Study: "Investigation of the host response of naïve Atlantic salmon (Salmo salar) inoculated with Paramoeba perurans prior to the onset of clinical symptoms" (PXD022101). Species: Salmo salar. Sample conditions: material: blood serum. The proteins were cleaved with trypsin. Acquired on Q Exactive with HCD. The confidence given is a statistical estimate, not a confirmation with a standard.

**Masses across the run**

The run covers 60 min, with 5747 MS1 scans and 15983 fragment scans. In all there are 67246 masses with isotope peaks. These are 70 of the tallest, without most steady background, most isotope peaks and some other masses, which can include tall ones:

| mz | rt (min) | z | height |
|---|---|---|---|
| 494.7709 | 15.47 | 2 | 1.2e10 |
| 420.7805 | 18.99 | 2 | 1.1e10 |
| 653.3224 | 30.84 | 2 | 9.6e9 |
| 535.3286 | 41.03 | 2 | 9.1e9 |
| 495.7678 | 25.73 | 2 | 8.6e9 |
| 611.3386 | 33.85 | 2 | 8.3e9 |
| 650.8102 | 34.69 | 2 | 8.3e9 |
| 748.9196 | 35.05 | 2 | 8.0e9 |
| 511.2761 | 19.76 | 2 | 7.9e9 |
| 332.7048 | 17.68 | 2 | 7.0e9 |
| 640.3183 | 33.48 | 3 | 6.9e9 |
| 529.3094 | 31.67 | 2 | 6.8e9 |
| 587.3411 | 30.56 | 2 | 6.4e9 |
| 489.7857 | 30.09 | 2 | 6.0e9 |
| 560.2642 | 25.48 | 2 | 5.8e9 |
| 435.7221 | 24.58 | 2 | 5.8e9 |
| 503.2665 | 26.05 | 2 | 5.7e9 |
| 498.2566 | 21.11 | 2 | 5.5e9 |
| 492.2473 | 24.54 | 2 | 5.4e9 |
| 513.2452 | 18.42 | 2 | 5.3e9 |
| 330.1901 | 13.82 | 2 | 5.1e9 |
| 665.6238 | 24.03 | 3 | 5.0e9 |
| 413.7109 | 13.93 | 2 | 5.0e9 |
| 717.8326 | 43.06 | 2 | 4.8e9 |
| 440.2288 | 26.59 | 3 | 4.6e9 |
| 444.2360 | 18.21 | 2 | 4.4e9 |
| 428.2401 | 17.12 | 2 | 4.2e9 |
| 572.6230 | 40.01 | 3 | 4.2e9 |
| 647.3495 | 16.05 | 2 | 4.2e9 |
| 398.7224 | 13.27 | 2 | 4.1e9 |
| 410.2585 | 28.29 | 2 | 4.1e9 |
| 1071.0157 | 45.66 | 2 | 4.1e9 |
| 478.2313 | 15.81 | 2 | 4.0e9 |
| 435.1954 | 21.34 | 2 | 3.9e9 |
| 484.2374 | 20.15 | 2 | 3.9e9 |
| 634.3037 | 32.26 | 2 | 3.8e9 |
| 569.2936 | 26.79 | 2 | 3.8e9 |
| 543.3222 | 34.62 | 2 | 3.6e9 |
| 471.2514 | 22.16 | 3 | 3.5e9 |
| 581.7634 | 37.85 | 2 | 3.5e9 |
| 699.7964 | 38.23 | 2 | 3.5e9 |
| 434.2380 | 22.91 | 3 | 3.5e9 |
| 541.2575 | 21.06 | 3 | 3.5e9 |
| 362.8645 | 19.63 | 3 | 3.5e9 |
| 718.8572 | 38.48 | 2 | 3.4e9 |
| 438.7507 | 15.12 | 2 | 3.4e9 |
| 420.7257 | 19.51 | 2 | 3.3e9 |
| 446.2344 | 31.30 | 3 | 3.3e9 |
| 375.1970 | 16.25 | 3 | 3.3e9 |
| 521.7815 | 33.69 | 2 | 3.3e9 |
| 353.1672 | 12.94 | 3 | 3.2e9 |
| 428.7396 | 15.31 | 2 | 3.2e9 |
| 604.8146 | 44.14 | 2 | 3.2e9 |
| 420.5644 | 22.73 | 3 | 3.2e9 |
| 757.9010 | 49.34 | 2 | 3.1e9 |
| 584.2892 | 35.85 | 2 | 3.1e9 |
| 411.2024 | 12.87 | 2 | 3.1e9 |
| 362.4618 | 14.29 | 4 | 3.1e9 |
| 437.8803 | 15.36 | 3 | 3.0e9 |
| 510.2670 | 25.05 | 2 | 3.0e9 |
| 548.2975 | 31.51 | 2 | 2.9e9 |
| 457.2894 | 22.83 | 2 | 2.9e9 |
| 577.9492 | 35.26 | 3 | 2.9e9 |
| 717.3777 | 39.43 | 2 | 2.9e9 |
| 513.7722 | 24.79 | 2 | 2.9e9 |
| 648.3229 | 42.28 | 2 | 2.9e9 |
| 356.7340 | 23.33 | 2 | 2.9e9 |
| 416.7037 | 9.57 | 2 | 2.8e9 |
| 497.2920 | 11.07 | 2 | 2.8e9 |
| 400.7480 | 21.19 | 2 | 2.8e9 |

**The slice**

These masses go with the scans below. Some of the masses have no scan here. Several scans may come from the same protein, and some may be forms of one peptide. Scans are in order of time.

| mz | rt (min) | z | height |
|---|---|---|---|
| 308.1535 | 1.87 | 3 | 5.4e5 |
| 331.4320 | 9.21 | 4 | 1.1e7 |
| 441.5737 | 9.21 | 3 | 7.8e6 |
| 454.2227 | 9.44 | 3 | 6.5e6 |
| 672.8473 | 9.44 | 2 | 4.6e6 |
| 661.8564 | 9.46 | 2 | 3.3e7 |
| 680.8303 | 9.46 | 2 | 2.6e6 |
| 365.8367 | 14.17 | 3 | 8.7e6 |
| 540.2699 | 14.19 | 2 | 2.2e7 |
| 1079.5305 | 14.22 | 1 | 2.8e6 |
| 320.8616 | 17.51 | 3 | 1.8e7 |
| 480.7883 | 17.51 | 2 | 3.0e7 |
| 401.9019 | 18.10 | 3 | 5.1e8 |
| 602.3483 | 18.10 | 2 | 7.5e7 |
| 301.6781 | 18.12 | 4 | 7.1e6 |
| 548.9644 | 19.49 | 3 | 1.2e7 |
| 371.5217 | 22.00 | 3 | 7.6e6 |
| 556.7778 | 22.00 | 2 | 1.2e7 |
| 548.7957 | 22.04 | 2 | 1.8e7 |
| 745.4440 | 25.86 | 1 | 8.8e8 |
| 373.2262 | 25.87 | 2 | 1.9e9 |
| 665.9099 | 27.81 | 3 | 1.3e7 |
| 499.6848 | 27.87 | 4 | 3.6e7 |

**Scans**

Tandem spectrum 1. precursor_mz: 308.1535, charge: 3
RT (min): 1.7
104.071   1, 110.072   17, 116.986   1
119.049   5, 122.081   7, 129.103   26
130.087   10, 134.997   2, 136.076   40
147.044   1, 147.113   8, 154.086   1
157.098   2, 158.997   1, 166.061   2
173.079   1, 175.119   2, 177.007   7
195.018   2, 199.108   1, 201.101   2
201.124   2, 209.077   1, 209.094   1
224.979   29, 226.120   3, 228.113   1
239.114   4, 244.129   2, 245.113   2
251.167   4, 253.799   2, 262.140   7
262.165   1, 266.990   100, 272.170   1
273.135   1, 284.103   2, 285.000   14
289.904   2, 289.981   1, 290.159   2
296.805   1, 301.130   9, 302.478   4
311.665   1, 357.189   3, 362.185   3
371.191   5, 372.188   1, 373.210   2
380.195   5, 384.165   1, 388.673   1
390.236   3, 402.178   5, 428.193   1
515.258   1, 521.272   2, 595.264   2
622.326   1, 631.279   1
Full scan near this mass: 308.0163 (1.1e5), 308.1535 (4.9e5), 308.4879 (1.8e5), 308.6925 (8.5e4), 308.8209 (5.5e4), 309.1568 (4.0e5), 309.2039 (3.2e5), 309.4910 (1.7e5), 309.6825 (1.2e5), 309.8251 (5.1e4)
Fragment matches: 147.113 [y1], 262.140 [y2], 390.236 [y3], 521.272 [y4], 622.326 [y5], 311.665 [y5++], 380.195 [y6++], 253.799 [y6+++], 301.130 [b2], 402.178 [b3], 388.673 [b6++], 129.103 [y1-H2O], 130.087 [y1-NH3], 244.129 [y2-H2O], 245.113 [y2-NH3], 373.210 [y3-NH3], 371.191 [y6-H2O++], 384.165 [b3-H2O], 273.135 [a2], 302.478 [parent-NH3+++], 110.072 [immonium H], 136.076 [immonium Y]
Putative IDs:
#1 YHTMKDK	99%
Protein: Albumin 2 (alb2, Q03156)

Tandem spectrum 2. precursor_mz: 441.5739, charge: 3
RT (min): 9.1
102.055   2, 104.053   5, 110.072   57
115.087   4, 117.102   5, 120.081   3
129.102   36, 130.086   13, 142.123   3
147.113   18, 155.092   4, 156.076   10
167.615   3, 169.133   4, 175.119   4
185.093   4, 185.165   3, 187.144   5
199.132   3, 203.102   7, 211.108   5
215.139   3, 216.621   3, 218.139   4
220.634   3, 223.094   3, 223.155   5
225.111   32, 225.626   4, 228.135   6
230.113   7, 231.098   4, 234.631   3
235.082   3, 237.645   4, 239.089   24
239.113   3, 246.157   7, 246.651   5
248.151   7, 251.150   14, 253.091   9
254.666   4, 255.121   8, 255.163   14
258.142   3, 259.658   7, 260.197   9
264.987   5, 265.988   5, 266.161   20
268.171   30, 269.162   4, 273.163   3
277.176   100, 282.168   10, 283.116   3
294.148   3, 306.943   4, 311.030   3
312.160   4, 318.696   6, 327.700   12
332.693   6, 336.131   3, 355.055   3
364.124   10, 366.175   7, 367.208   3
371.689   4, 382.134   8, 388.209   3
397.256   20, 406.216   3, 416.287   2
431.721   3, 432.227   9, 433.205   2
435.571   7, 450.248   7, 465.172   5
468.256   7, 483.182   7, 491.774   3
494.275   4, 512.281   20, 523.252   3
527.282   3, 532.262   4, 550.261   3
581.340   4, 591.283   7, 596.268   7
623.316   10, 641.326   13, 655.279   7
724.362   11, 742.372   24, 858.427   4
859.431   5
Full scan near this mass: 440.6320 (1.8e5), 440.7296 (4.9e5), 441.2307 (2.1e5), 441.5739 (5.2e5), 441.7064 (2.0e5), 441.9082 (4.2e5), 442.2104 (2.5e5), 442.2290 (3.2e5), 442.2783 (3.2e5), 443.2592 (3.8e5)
Fragment matches: 147.113 [y1], 260.197 [y2], 397.256 [y3], 199.132 [y3++], 512.281 [y4], 641.326 [y5], 742.372 [y6], 371.689 [y6++], 266.161 [b2], 367.208 [b3], 468.256 [b4], 234.631 [b4++], 581.340 [b5], 406.216 [b7++], 532.262 [b9++], 129.102 [y1-H2O], 130.086 [y1-NH3], 494.275 [y4-H2O], 623.316 [y5-H2O], 312.160 [y5-H2O++], 724.362 [y6-H2O], 248.151 [b2-H2O], 450.248 [b4-H2O], 225.626 [b4-H2O++], 282.168 [b5-H2O++], 332.693 [b6-H2O++], 523.252 [b9-H2O++], 435.571 [parent-H2O+++], 364.124 [int EDH-H2O], 366.175 [int DHL], 382.134 [int EDH], 483.182 [int TEDH], 102.055 [immonium E], 110.072 [immonium H]
Putative IDs:
#1 HKTTITEDHLK	99%
Protein: Albumin 2 (alb2, Q03156) (or a close relative)

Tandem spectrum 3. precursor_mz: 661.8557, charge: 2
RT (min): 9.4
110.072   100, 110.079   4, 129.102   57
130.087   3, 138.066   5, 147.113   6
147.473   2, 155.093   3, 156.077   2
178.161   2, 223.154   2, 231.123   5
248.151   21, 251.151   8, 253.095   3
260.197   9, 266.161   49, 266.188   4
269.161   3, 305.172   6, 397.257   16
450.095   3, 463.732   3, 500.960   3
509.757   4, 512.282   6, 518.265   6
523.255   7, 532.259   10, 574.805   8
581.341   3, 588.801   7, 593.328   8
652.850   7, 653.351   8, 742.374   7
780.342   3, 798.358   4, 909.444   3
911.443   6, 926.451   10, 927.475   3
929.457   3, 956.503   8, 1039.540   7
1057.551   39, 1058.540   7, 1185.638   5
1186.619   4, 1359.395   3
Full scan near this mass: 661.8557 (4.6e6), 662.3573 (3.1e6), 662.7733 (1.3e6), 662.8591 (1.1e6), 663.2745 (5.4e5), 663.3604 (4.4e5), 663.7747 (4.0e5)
Same neutral mass as scan 2, at another charge and at about the same time. Recurring here: scan 2's b2, b5, b9++, y1, y2, y3, y4 and y6.
Fragment matches: 147.113 [y1], 260.197 [y2], 397.257 [y3], 512.282 [y4], 742.374 [y6], 956.503 [y8], 1057.551 [y9], 1185.638 [y10], 593.328 [y10++], 266.161 [b2], 581.341 [b5], 926.451 [b8], 463.732 [b8++], 532.259 [b9++], 588.801 [b10++], 129.102 [y1-H2O], 130.087 [y1-NH3], 1039.540 [y9-H2O], 248.151 [b2-H2O], 523.255 [b9-H2O++], 652.850 [parent-H2O++], 223.154 [int HL-CO], 251.151 [int HL], 253.095 [int DH], 110.072 [immonium H], 653.351 [parent-H2O++ isotope]
Putative IDs:
#1 HKTTITEDHLK	99%
Protein: Albumin 2 (alb2, Q03156) (or a close relative)

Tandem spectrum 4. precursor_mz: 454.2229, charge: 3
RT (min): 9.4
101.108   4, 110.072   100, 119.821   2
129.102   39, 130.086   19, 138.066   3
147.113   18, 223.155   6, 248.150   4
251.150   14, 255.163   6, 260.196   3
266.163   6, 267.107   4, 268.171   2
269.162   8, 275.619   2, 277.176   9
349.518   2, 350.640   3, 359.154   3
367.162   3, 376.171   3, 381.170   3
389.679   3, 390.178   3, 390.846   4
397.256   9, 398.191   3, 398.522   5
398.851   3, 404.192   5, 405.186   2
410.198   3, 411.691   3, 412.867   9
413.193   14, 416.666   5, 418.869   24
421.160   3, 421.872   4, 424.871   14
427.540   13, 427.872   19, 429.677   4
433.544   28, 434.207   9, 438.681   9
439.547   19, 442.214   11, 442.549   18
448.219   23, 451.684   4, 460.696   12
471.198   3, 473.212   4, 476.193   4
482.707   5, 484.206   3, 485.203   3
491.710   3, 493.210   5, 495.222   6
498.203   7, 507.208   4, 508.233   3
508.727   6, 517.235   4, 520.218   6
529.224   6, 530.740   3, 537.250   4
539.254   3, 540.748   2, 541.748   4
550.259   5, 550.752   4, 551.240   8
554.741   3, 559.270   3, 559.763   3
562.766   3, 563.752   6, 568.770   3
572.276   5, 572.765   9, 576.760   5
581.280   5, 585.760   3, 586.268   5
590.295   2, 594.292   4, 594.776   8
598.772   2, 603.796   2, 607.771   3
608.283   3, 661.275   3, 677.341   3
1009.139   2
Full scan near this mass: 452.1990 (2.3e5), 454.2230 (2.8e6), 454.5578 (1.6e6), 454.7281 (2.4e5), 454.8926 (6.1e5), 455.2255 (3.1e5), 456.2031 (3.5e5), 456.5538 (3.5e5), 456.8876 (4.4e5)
Compared with scan 2, this peptide measures about 37.95 Da heavier. Recurring here: that scan's b2, y1, y2 and y3. Shifted by that mass, divided by the ion's charge: that scan's b9++ to 551.240.
Fragment matches: 147.113 [y1], 260.196 [y2], 397.256 [y3], 275.619 [y4++], 266.163 [b2], 482.707 [b8++], 551.240 [b9++], 607.771 [b10++], 129.102 [y1-H2O], 130.086 [y1-NH3], 267.107 [y4-NH3++], 539.254 [y9-H2O++], 603.796 [y10-NH3++], 248.150 [b2-H2O], 598.772 [b10-H2O++], 448.219 [parent-H2O+++], 101.108 [immonium K], 110.072 [immonium H]
Putative IDs:
#1 HKTTITEDHLK and a calcium ion in place of two protons (+37.947 Da), position not fixed by the fragments	90%
Protein: Albumin 2 (alb2, Q03156) (or a close relative)

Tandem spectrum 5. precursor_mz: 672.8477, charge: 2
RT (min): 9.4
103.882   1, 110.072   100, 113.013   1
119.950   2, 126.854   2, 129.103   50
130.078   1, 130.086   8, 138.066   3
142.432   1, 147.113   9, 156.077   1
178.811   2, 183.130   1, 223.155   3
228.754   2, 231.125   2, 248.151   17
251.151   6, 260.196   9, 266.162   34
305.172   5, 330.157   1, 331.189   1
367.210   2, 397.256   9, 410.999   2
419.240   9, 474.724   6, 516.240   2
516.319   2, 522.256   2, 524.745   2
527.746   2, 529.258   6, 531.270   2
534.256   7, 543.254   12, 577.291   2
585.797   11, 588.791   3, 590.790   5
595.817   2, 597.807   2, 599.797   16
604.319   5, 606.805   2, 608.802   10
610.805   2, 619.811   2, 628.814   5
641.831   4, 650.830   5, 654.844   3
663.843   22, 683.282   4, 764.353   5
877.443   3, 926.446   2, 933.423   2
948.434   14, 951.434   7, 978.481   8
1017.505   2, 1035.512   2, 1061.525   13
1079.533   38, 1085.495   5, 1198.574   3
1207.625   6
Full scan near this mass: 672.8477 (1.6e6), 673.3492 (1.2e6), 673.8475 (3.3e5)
Compared with scan 2, the neutral mass is about 21.98 Da heavier. Shared peaks include that scan's b2, b3, y1, y2 and y3. Moved by the same mass, divided by the ion's charge: scan 2's b9++ to 543.254, y4 to 534.256, y6 to 764.353.
Fragment matches: 147.113 [y1], 260.196 [y2], 397.256 [y3], 534.256 [y4], 764.353 [y6], 877.443 [y7], 978.481 [y8], 1079.533 [y9], 1207.625 [y10], 604.319 [y10++], 266.162 [b2], 367.210 [b3], 948.434 [b8], 474.724 [b8++], 1085.495 [b9], 543.254 [b9++], 1198.574 [b10], 599.797 [b10++], 129.103 [y1-H2O], 130.086 [y1-NH3], 1061.525 [y9-H2O], 531.270 [y9-H2O++], 248.151 [b2-H2O], 590.790 [b10-H2O++], 663.843 [parent-H2O++], 223.155 [int HL-CO], 251.151 [int HL], 110.072 [immonium H]
Putative IDs:
#1 HKTTITEDHLK and a sodium ion in place of a proton (+21.982 Da), position not fixed by the fragments	90%
Protein: Albumin 2 (alb2, Q03156) (or a close relative)

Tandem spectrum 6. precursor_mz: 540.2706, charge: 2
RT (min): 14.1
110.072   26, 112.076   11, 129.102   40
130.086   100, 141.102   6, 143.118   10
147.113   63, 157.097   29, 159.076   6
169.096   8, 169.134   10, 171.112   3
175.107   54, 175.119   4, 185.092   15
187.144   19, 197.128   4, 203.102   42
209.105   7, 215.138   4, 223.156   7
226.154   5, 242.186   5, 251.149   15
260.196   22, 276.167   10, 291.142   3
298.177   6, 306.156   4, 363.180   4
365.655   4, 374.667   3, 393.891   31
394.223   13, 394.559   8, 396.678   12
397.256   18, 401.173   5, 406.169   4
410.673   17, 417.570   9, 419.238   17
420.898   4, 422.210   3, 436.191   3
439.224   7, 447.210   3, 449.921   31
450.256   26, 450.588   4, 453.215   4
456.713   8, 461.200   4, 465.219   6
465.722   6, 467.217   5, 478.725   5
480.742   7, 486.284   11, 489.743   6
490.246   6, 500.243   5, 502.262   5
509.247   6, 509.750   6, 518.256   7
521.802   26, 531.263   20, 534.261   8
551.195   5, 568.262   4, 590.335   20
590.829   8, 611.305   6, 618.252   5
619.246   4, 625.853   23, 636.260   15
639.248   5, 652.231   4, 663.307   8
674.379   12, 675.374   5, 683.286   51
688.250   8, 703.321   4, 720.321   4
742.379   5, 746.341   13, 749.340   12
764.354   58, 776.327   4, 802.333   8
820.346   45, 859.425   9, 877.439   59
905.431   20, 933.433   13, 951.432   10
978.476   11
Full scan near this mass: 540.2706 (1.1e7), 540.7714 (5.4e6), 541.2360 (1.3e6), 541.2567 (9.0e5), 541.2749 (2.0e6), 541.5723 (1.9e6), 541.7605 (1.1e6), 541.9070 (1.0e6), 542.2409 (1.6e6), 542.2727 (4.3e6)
Compared with scan 5, this peptide measures about 265.15 Da lighter. Recurring here: scan 5's y1, y2, y3, y4, y6, y7 and y8. Shifted by that mass, divided by the ion's charge: scan 5's b8 to 683.286 (b6 here), b9 to 820.346 (b7 here), b9++ to 410.673 (b7++ here), b10 to 933.433 (b8 here), b10++ to 467.217 (b8++ here).
Fragment matches: 147.113 [y1], 260.196 [y2], 397.256 [y3], 534.261 [y4], 663.307 [y5], 764.354 [y6], 877.439 [y7], 439.224 [y7++], 978.476 [y8], 489.743 [y8++], 203.102 [b2], 683.286 [b6], 820.346 [b7], 410.673 [b7++], 933.433 [b8], 467.217 [b8++], 129.102 [y1-H2O], 130.086 [y1-NH3], 242.186 [y2-H2O], 746.341 [y6-H2O], 859.425 [y7-H2O], 480.742 [y8-H2O++], 185.092 [b2-H2O], 298.177 [b3-H2O], 802.333 [b7-H2O], 175.107 [a2], 905.431 [a8], 531.263 [parent-H2O++], 187.144 [int TI-CO], 197.128 [int TI-H2O], 215.138 [int TI], 223.156 [int HL-CO], 251.149 [int HL], 110.072 [immonium H], 490.246 [y8++ isotope]
Putative IDs:
#1 TTITEDHLK plus a sodium ion in place of a proton (+21.982 Da), site not determined	90%
Protein: Albumin 2 (alb2, Q03156) (or a close relative)

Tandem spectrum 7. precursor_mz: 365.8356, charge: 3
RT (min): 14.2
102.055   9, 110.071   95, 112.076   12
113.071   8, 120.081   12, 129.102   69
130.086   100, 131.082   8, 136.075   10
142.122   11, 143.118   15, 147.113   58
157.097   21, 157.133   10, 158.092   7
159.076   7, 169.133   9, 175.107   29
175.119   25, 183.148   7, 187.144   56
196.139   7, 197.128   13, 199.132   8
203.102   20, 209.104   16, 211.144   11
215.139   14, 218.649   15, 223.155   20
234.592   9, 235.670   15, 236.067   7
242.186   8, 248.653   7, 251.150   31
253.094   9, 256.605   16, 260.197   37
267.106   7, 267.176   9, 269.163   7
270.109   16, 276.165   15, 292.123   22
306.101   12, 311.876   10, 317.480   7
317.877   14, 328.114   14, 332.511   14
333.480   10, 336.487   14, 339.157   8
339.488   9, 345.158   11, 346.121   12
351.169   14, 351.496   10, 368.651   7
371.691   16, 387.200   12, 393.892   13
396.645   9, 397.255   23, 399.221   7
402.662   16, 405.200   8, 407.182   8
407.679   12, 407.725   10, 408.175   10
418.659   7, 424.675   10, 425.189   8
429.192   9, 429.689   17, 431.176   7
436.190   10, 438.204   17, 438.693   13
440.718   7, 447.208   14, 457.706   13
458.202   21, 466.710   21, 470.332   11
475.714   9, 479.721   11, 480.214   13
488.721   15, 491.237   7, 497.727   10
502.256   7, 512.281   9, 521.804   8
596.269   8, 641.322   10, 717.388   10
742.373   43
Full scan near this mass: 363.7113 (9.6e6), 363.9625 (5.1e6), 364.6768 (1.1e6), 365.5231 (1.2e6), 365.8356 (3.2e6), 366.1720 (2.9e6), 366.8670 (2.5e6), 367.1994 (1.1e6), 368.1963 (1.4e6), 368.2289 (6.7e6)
Fragment matches: none made
Putative IDs: unknown

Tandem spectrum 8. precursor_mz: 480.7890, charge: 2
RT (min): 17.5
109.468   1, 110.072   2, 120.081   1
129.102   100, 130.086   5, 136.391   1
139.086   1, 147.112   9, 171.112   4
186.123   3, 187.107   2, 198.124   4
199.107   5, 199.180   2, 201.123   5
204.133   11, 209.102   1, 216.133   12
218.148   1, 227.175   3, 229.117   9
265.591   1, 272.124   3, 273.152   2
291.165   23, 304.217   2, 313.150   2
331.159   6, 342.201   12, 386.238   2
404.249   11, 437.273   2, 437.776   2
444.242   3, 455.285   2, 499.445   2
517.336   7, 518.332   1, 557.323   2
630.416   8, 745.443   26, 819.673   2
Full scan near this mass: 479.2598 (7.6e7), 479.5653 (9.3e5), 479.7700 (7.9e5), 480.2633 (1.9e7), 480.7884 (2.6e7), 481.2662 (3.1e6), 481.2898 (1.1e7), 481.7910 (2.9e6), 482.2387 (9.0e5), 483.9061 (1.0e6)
Fragment matches: 147.112 [y1], 204.133 [y2], 291.165 [y3], 404.249 [y4], 517.336 [y5], 630.416 [y6], 745.443 [y7], 437.273 [y8++], 216.133 [b2], 331.159 [b3], 444.242 [b4], 557.323 [b5], 129.102 [y1-H2O], 130.086 [y1-NH3], 186.123 [y2-H2O], 187.107 [y2-NH3], 273.152 [y3-H2O], 386.238 [y4-H2O], 198.124 [b2-H2O], 199.107 [b2-NH3], 313.150 [b3-H2O], 199.180 [int LL-CO], 201.123 [int LS], 227.175 [int LL], 229.117 [int DL], 342.201 [int DLL], 455.285 [int DLLL], 437.776 [y8++ isotope]
Putative IDs:
#1 SKDLLLSGK	99%
Protein: Albumin 2 (alb2, Q03156) (or a close relative)

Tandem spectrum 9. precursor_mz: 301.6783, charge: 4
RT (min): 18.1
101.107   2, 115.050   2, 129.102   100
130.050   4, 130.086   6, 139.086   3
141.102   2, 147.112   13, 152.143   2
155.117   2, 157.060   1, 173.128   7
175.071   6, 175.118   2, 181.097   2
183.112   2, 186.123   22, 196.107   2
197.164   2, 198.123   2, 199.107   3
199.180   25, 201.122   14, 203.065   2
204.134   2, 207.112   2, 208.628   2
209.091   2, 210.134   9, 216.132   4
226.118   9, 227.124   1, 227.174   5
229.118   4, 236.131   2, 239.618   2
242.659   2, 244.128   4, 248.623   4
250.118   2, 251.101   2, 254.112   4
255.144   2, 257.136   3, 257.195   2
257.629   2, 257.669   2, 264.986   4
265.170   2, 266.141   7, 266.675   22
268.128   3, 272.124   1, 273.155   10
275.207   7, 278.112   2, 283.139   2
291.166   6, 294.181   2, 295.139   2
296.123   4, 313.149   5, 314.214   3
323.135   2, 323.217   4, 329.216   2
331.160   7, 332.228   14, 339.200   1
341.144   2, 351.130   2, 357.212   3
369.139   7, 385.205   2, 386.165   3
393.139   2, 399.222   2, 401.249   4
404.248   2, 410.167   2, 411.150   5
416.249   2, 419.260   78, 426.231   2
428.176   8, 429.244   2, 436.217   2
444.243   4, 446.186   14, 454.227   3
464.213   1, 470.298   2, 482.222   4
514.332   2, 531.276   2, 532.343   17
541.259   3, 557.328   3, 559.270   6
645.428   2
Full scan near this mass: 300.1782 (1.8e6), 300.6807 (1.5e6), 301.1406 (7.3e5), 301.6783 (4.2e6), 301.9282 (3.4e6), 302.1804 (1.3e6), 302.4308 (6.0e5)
Fragment matches: 147.112 [y1], 275.207 [y2], 332.228 [y3], 419.260 [y4], 210.134 [y4++], 532.343 [y5], 266.675 [y5++], 645.428 [y6], 323.217 [y6++], 203.065 [b2], 331.160 [b3], 446.186 [b4], 559.270 [b5], 129.102 [y1-H2O], 130.086 [y1-NH3], 257.195 [y2-H2O], 401.249 [y4-H2O], 514.332 [y5-H2O], 257.669 [y5-H2O++], 314.214 [y6-H2O++], 313.149 [b3-H2O], 428.176 [b4-H2O], 541.259 [b5-H2O], 175.071 [a2], 531.276 [a5], 255.144 [int SGK-H2O], 273.155 [int SGK], 357.212 [int KDL], 444.243 [int SKDL], 470.298 [int KDLL], 101.107 [immonium K]
Putative IDs:
#1 DSKDLLLSGKK	99%
Protein: Albumin 2 (alb2, Q03156) (or a close relative)

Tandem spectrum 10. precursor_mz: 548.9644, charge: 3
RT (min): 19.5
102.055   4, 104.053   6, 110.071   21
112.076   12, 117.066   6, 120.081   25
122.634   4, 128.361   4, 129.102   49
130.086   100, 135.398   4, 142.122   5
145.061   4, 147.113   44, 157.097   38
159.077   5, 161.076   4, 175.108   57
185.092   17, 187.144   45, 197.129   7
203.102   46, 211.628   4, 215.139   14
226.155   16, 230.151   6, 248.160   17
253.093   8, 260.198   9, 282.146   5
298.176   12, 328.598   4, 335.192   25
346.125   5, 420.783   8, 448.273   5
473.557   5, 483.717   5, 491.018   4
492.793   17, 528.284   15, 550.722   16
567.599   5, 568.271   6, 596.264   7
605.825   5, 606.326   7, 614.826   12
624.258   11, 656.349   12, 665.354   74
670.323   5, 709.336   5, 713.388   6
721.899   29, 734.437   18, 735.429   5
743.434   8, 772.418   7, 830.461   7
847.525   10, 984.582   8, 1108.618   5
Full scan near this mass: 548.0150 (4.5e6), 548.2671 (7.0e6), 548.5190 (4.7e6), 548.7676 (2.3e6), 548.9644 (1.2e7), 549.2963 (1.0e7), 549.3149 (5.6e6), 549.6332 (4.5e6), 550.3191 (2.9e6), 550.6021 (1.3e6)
Relative to scan 6, this peptide measures about 565.34 Da heavier. The peaks in common include that scan's b2 and y1. Moved by the same mass, divided by the ion's charge: scan 6's y7++ to 721.899 (y12++ here), y8++ to 772.418 (y13++ here).
Fragment matches: 147.113 [y1], 248.160 [y2], 335.192 [y3], 448.273 [y4], 734.437 [y6], 847.525 [y7], 984.582 [y8], 492.793 [y8++], 614.826 [y10++], 665.354 [y11++], 721.899 [y12++], 772.418 [y13++], 203.102 [b2], 129.102 [y1-H2O], 130.086 [y1-NH3], 230.151 [y2-H2O], 605.825 [y10-H2O++], 656.349 [y11-H2O++], 713.388 [y12-NH3++], 185.092 [b2-H2O], 298.176 [b3-H2O], 175.108 [a2], 187.144 [int TI-CO], 197.129 [int TI-H2O], 215.139 [int TI], 253.093 [int DH], 346.125 [int TED], 102.055 [immonium E], 110.071 [immonium H], 606.326 [y10-H2O++ isotope]
Putative IDs:
#1 TTITEDHLK[+57.0215]TISTK	75%
#2 other	25%
Protein: Albumin 2 (alb2, Q03156) (or a close relative), if the peptide is right

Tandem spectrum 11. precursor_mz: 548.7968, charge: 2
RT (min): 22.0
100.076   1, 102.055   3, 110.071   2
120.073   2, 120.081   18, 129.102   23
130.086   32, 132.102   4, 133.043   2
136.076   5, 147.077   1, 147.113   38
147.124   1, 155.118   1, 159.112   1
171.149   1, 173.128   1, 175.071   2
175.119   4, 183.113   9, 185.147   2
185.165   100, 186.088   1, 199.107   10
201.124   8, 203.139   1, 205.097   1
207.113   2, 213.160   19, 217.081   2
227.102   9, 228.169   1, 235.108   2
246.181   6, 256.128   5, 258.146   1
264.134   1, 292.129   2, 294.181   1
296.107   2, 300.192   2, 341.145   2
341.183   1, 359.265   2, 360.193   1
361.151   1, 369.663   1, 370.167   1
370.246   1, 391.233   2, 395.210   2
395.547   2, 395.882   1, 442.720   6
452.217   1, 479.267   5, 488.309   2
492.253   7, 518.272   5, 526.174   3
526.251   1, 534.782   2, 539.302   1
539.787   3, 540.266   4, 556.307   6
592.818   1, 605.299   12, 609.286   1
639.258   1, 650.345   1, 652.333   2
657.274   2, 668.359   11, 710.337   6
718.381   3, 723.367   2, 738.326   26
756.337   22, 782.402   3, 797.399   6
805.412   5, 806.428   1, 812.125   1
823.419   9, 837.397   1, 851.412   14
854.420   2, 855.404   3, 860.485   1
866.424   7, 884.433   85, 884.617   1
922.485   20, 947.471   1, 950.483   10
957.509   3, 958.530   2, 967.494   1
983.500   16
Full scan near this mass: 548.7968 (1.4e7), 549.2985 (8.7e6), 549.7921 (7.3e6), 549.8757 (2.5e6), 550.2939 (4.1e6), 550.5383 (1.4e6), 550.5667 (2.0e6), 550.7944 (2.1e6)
Fragment matches: 147.113 [y1], 246.181 [y2], 359.265 [y3], 488.309 [y4], 797.399 [y7], 884.433 [y8], 442.720 [y8++], 983.500 [y9], 492.253 [y9++], 213.160 [b2], 300.192 [b3], 609.286 [b6], 738.326 [b7], 851.412 [b8], 950.483 [b9], 129.102 [y1-H2O], 130.086 [y1-NH3], 228.169 [y2-H2O], 866.424 [y8-H2O], 185.165 [a2], 710.337 [a7], 823.419 [a8], 922.485 [a9], 539.787 [parent-H2O++], 102.055 [immonium E]
Putative IDs:
#1 LVSESAELVK with a sodium ion in place of a proton (+21.982 Da) (unlocalised)	90%
Protein: Albumin 2 (alb2, Q03156) (or a close relative)

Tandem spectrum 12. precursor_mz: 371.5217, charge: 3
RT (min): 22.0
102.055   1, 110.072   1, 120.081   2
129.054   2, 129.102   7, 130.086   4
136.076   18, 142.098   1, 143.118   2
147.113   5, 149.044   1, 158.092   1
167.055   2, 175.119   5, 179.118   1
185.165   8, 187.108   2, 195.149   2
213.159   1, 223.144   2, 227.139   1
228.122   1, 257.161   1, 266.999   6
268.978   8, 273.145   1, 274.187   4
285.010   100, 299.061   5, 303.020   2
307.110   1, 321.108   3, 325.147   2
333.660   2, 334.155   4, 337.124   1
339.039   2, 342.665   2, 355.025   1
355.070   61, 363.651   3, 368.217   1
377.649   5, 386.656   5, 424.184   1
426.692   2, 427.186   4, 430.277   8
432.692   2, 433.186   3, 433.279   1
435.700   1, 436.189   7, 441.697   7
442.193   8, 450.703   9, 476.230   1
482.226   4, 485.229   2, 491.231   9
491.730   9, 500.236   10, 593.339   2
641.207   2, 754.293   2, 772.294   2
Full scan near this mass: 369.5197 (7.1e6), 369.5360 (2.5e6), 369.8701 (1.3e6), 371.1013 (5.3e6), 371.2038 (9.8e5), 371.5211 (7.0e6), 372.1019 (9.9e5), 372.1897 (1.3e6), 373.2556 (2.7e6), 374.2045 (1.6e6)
Against scan 11, the neutral mass is about 15.96 Da heavier. Shared peaks include scan 11's b2 and y1. Moved by the same mass, divided by the ion's charge: scan 11's b7 to 754.293, y8++ to 450.703, y9++ to 500.236.
Fragment matches: 147.113 [y1], 342.665 [y6++], 450.703 [y8++], 500.236 [y9++], 213.159 [b2], 754.293 [b7], 129.102 [y1-H2O], 130.086 [y1-NH3], 333.660 [y6-H2O++], 334.155 [y6-NH3++], 441.697 [y8-H2O++], 442.193 [y8-NH3++], 491.231 [y9-H2O++], 195.149 [b2-H2O], 185.165 [a2], 102.055 [immonium E], 491.730 [y9-H2O++ isotope]
Putative IDs:
#1 LVSESAELVK, carrying a calcium ion in place of two protons (+37.947 Da) at an undetermined site	90%
Protein: Albumin 2 (alb2, Q03156) (or a close relative)

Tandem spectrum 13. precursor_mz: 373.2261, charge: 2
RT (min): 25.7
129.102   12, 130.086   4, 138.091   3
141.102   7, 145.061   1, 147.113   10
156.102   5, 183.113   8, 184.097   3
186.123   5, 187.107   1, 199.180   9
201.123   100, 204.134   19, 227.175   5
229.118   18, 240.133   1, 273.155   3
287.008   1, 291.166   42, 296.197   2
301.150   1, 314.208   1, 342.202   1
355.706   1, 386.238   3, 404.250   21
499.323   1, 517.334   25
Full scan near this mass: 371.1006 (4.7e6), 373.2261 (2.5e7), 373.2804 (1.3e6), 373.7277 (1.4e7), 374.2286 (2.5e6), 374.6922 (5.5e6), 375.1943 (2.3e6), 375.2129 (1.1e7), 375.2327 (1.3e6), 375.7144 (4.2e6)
Against scan 8, this peptide measures about 215.13 Da lighter. The peaks in common include scan 8's y1, y2, y3, y4 and y5. Shifted by that mass: that scan's b4 to 229.118 (b2 here), b5 to 342.202 (b3 here).
Fragment matches: 147.113 [y1], 204.134 [y2], 291.166 [y3], 404.250 [y4], 517.334 [y5], 229.118 [b2], 342.202 [b3], 129.102 [y1-H2O], 130.086 [y1-NH3], 186.123 [y2-H2O], 187.107 [y2-NH3], 273.155 [y3-H2O], 386.238 [y4-H2O], 499.323 [y5-H2O], 201.123 [a2], 314.208 [a3], 145.061 [int SG], 199.180 [int LL-CO], 227.175 [int LL]
Putative IDs:
#1 DLLLSGK	99%
Protein: Albumin 2 (alb2, Q03156) (or a close relative)

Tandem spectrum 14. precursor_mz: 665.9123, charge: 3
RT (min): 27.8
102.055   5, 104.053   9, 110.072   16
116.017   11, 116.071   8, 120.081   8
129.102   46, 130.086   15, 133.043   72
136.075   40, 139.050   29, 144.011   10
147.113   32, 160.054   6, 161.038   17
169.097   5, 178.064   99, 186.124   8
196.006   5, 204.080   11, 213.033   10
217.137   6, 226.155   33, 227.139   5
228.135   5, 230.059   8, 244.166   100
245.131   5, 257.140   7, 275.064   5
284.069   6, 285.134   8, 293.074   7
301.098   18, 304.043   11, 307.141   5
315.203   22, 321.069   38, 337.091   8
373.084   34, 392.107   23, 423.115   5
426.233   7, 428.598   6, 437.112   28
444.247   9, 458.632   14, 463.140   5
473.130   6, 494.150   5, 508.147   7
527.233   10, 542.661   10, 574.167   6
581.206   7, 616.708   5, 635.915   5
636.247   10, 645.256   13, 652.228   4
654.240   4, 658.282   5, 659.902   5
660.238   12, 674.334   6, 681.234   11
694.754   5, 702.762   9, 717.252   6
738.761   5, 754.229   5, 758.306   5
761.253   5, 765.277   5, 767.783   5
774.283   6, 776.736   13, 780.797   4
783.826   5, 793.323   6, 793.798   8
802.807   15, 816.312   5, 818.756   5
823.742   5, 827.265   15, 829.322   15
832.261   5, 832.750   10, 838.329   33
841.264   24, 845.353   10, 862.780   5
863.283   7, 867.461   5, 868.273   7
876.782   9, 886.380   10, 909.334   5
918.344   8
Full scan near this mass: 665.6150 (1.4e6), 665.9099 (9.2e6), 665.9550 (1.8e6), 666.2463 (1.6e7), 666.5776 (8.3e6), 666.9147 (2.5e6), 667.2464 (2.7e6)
Fragment matches: 147.113 [y1], 244.166 [y2], 315.203 [y3], 444.247 [y4], 674.334 [y6], 702.762 [y12++], 802.807 [y14++], 838.329 [y15++], 918.344 [y16++], 321.069 [b2], 392.107 [b3], 463.140 [b4], 129.102 [y1-H2O], 130.086 [y1-NH3], 226.155 [y2-H2O], 227.139 [y2-NH3], 426.233 [y4-H2O], 793.798 [y14-H2O++], 829.322 [y15-H2O++], 909.334 [y16-H2O++], 574.167 [b5-H2O], 133.043 [a1], 293.074 [a2], 659.902 [parent-H2O+++], 660.238 [parent-NH3+++], 102.055 [immonium E], 120.081 [immonium F]
Putative IDs:
#1 C[+57.0215]C[+57.0215]AAEDQAAC[+57.0215]FTEEAPK, carrying a calcium ion in place of two protons (+37.947 Da) at an undetermined site	90%
Protein: Albumin 2 (alb2, Q03156) (or a close relative)

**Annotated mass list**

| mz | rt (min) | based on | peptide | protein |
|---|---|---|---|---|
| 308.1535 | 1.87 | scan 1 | YHTMKDK | alb2 |
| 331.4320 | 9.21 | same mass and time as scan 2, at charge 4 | HKTTITEDHLK | alb2 (or a close relative) |
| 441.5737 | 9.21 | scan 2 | HKTTITEDHLK | alb2 (or a close relative) |
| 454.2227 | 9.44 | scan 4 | HKTTITEDHLK, carrying a calcium ion in place of two protons (+37.947 Da) at an undetermined site | alb2 (or a close relative) |
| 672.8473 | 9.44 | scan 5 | HKTTITEDHLK plus a sodium ion in place of a proton (+21.982 Da), site not determined | alb2 (or a close relative) |
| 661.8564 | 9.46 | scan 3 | HKTTITEDHLK | alb2 (or a close relative) |
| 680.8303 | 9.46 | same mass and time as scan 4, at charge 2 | HKTTITEDHLK + a calcium ion in place of two protons (+37.947 Da) (site open) | alb2 (or a close relative) |
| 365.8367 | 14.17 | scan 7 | unassigned | - |
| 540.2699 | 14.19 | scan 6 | TTITEDHLK and a sodium ion in place of a proton (+21.982 Da), position not fixed by the fragments | alb2 (or a close relative) |
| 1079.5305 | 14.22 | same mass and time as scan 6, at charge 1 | TTITEDHLK, carrying a sodium ion in place of a proton (+21.982 Da) at an undetermined site | alb2 (or a close relative) |
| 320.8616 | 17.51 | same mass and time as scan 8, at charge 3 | SKDLLLSGK | alb2 (or a close relative) |
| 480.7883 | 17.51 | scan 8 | SKDLLLSGK | alb2 (or a close relative) |
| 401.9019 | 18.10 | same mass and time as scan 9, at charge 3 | DSKDLLLSGKK | alb2 (or a close relative) |
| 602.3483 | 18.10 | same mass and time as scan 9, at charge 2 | DSKDLLLSGKK | alb2 (or a close relative) |
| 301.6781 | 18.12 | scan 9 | DSKDLLLSGKK | alb2 (or a close relative) |
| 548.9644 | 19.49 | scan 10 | TTITEDHLK[+57.0215]TISTK (uncertain) | alb2 (or a close relative), if the peptide is right |
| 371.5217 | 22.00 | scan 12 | LVSESAELVK + a calcium ion in place of two protons (+37.947 Da) (site open) | alb2 (or a close relative) |
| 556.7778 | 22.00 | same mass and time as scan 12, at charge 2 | LVSESAELVK, carrying a calcium ion in place of two protons (+37.947 Da) at an undetermined site | alb2 (or a close relative) |
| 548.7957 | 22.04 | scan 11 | LVSESAELVK + a sodium ion in place of a proton (+21.982 Da) (site open) | alb2 (or a close relative) |
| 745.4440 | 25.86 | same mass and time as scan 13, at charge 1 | DLLLSGK | alb2 (or a close relative) |
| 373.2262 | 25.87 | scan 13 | DLLLSGK | alb2 (or a close relative) |
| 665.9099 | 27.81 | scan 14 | C[+57.0215]C[+57.0215]AAEDQAAC[+57.0215]FTEEAPK plus a calcium ion in place of two protons (+37.947 Da), site not determined | alb2 (or a close relative) |
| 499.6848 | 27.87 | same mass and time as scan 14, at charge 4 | C[+57.0215]C[+57.0215]AAEDQAAC[+57.0215]FTEEAPK plus a calcium ion in place of two protons (+37.947 Da), site not determined | alb2 (or a close relative) |

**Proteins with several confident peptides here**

- Scans 1, 2, 3, 4, 5, 6, 8, 9, 11, 12, 13 and 14: 8 peptides of Albumin 2 (alb2, Q03156). These scans cover residues 540-550, 558-568 and 574-607 of its 608 residues. 7 of the peptides could also come from a close relative. Scan 10 may belong here too.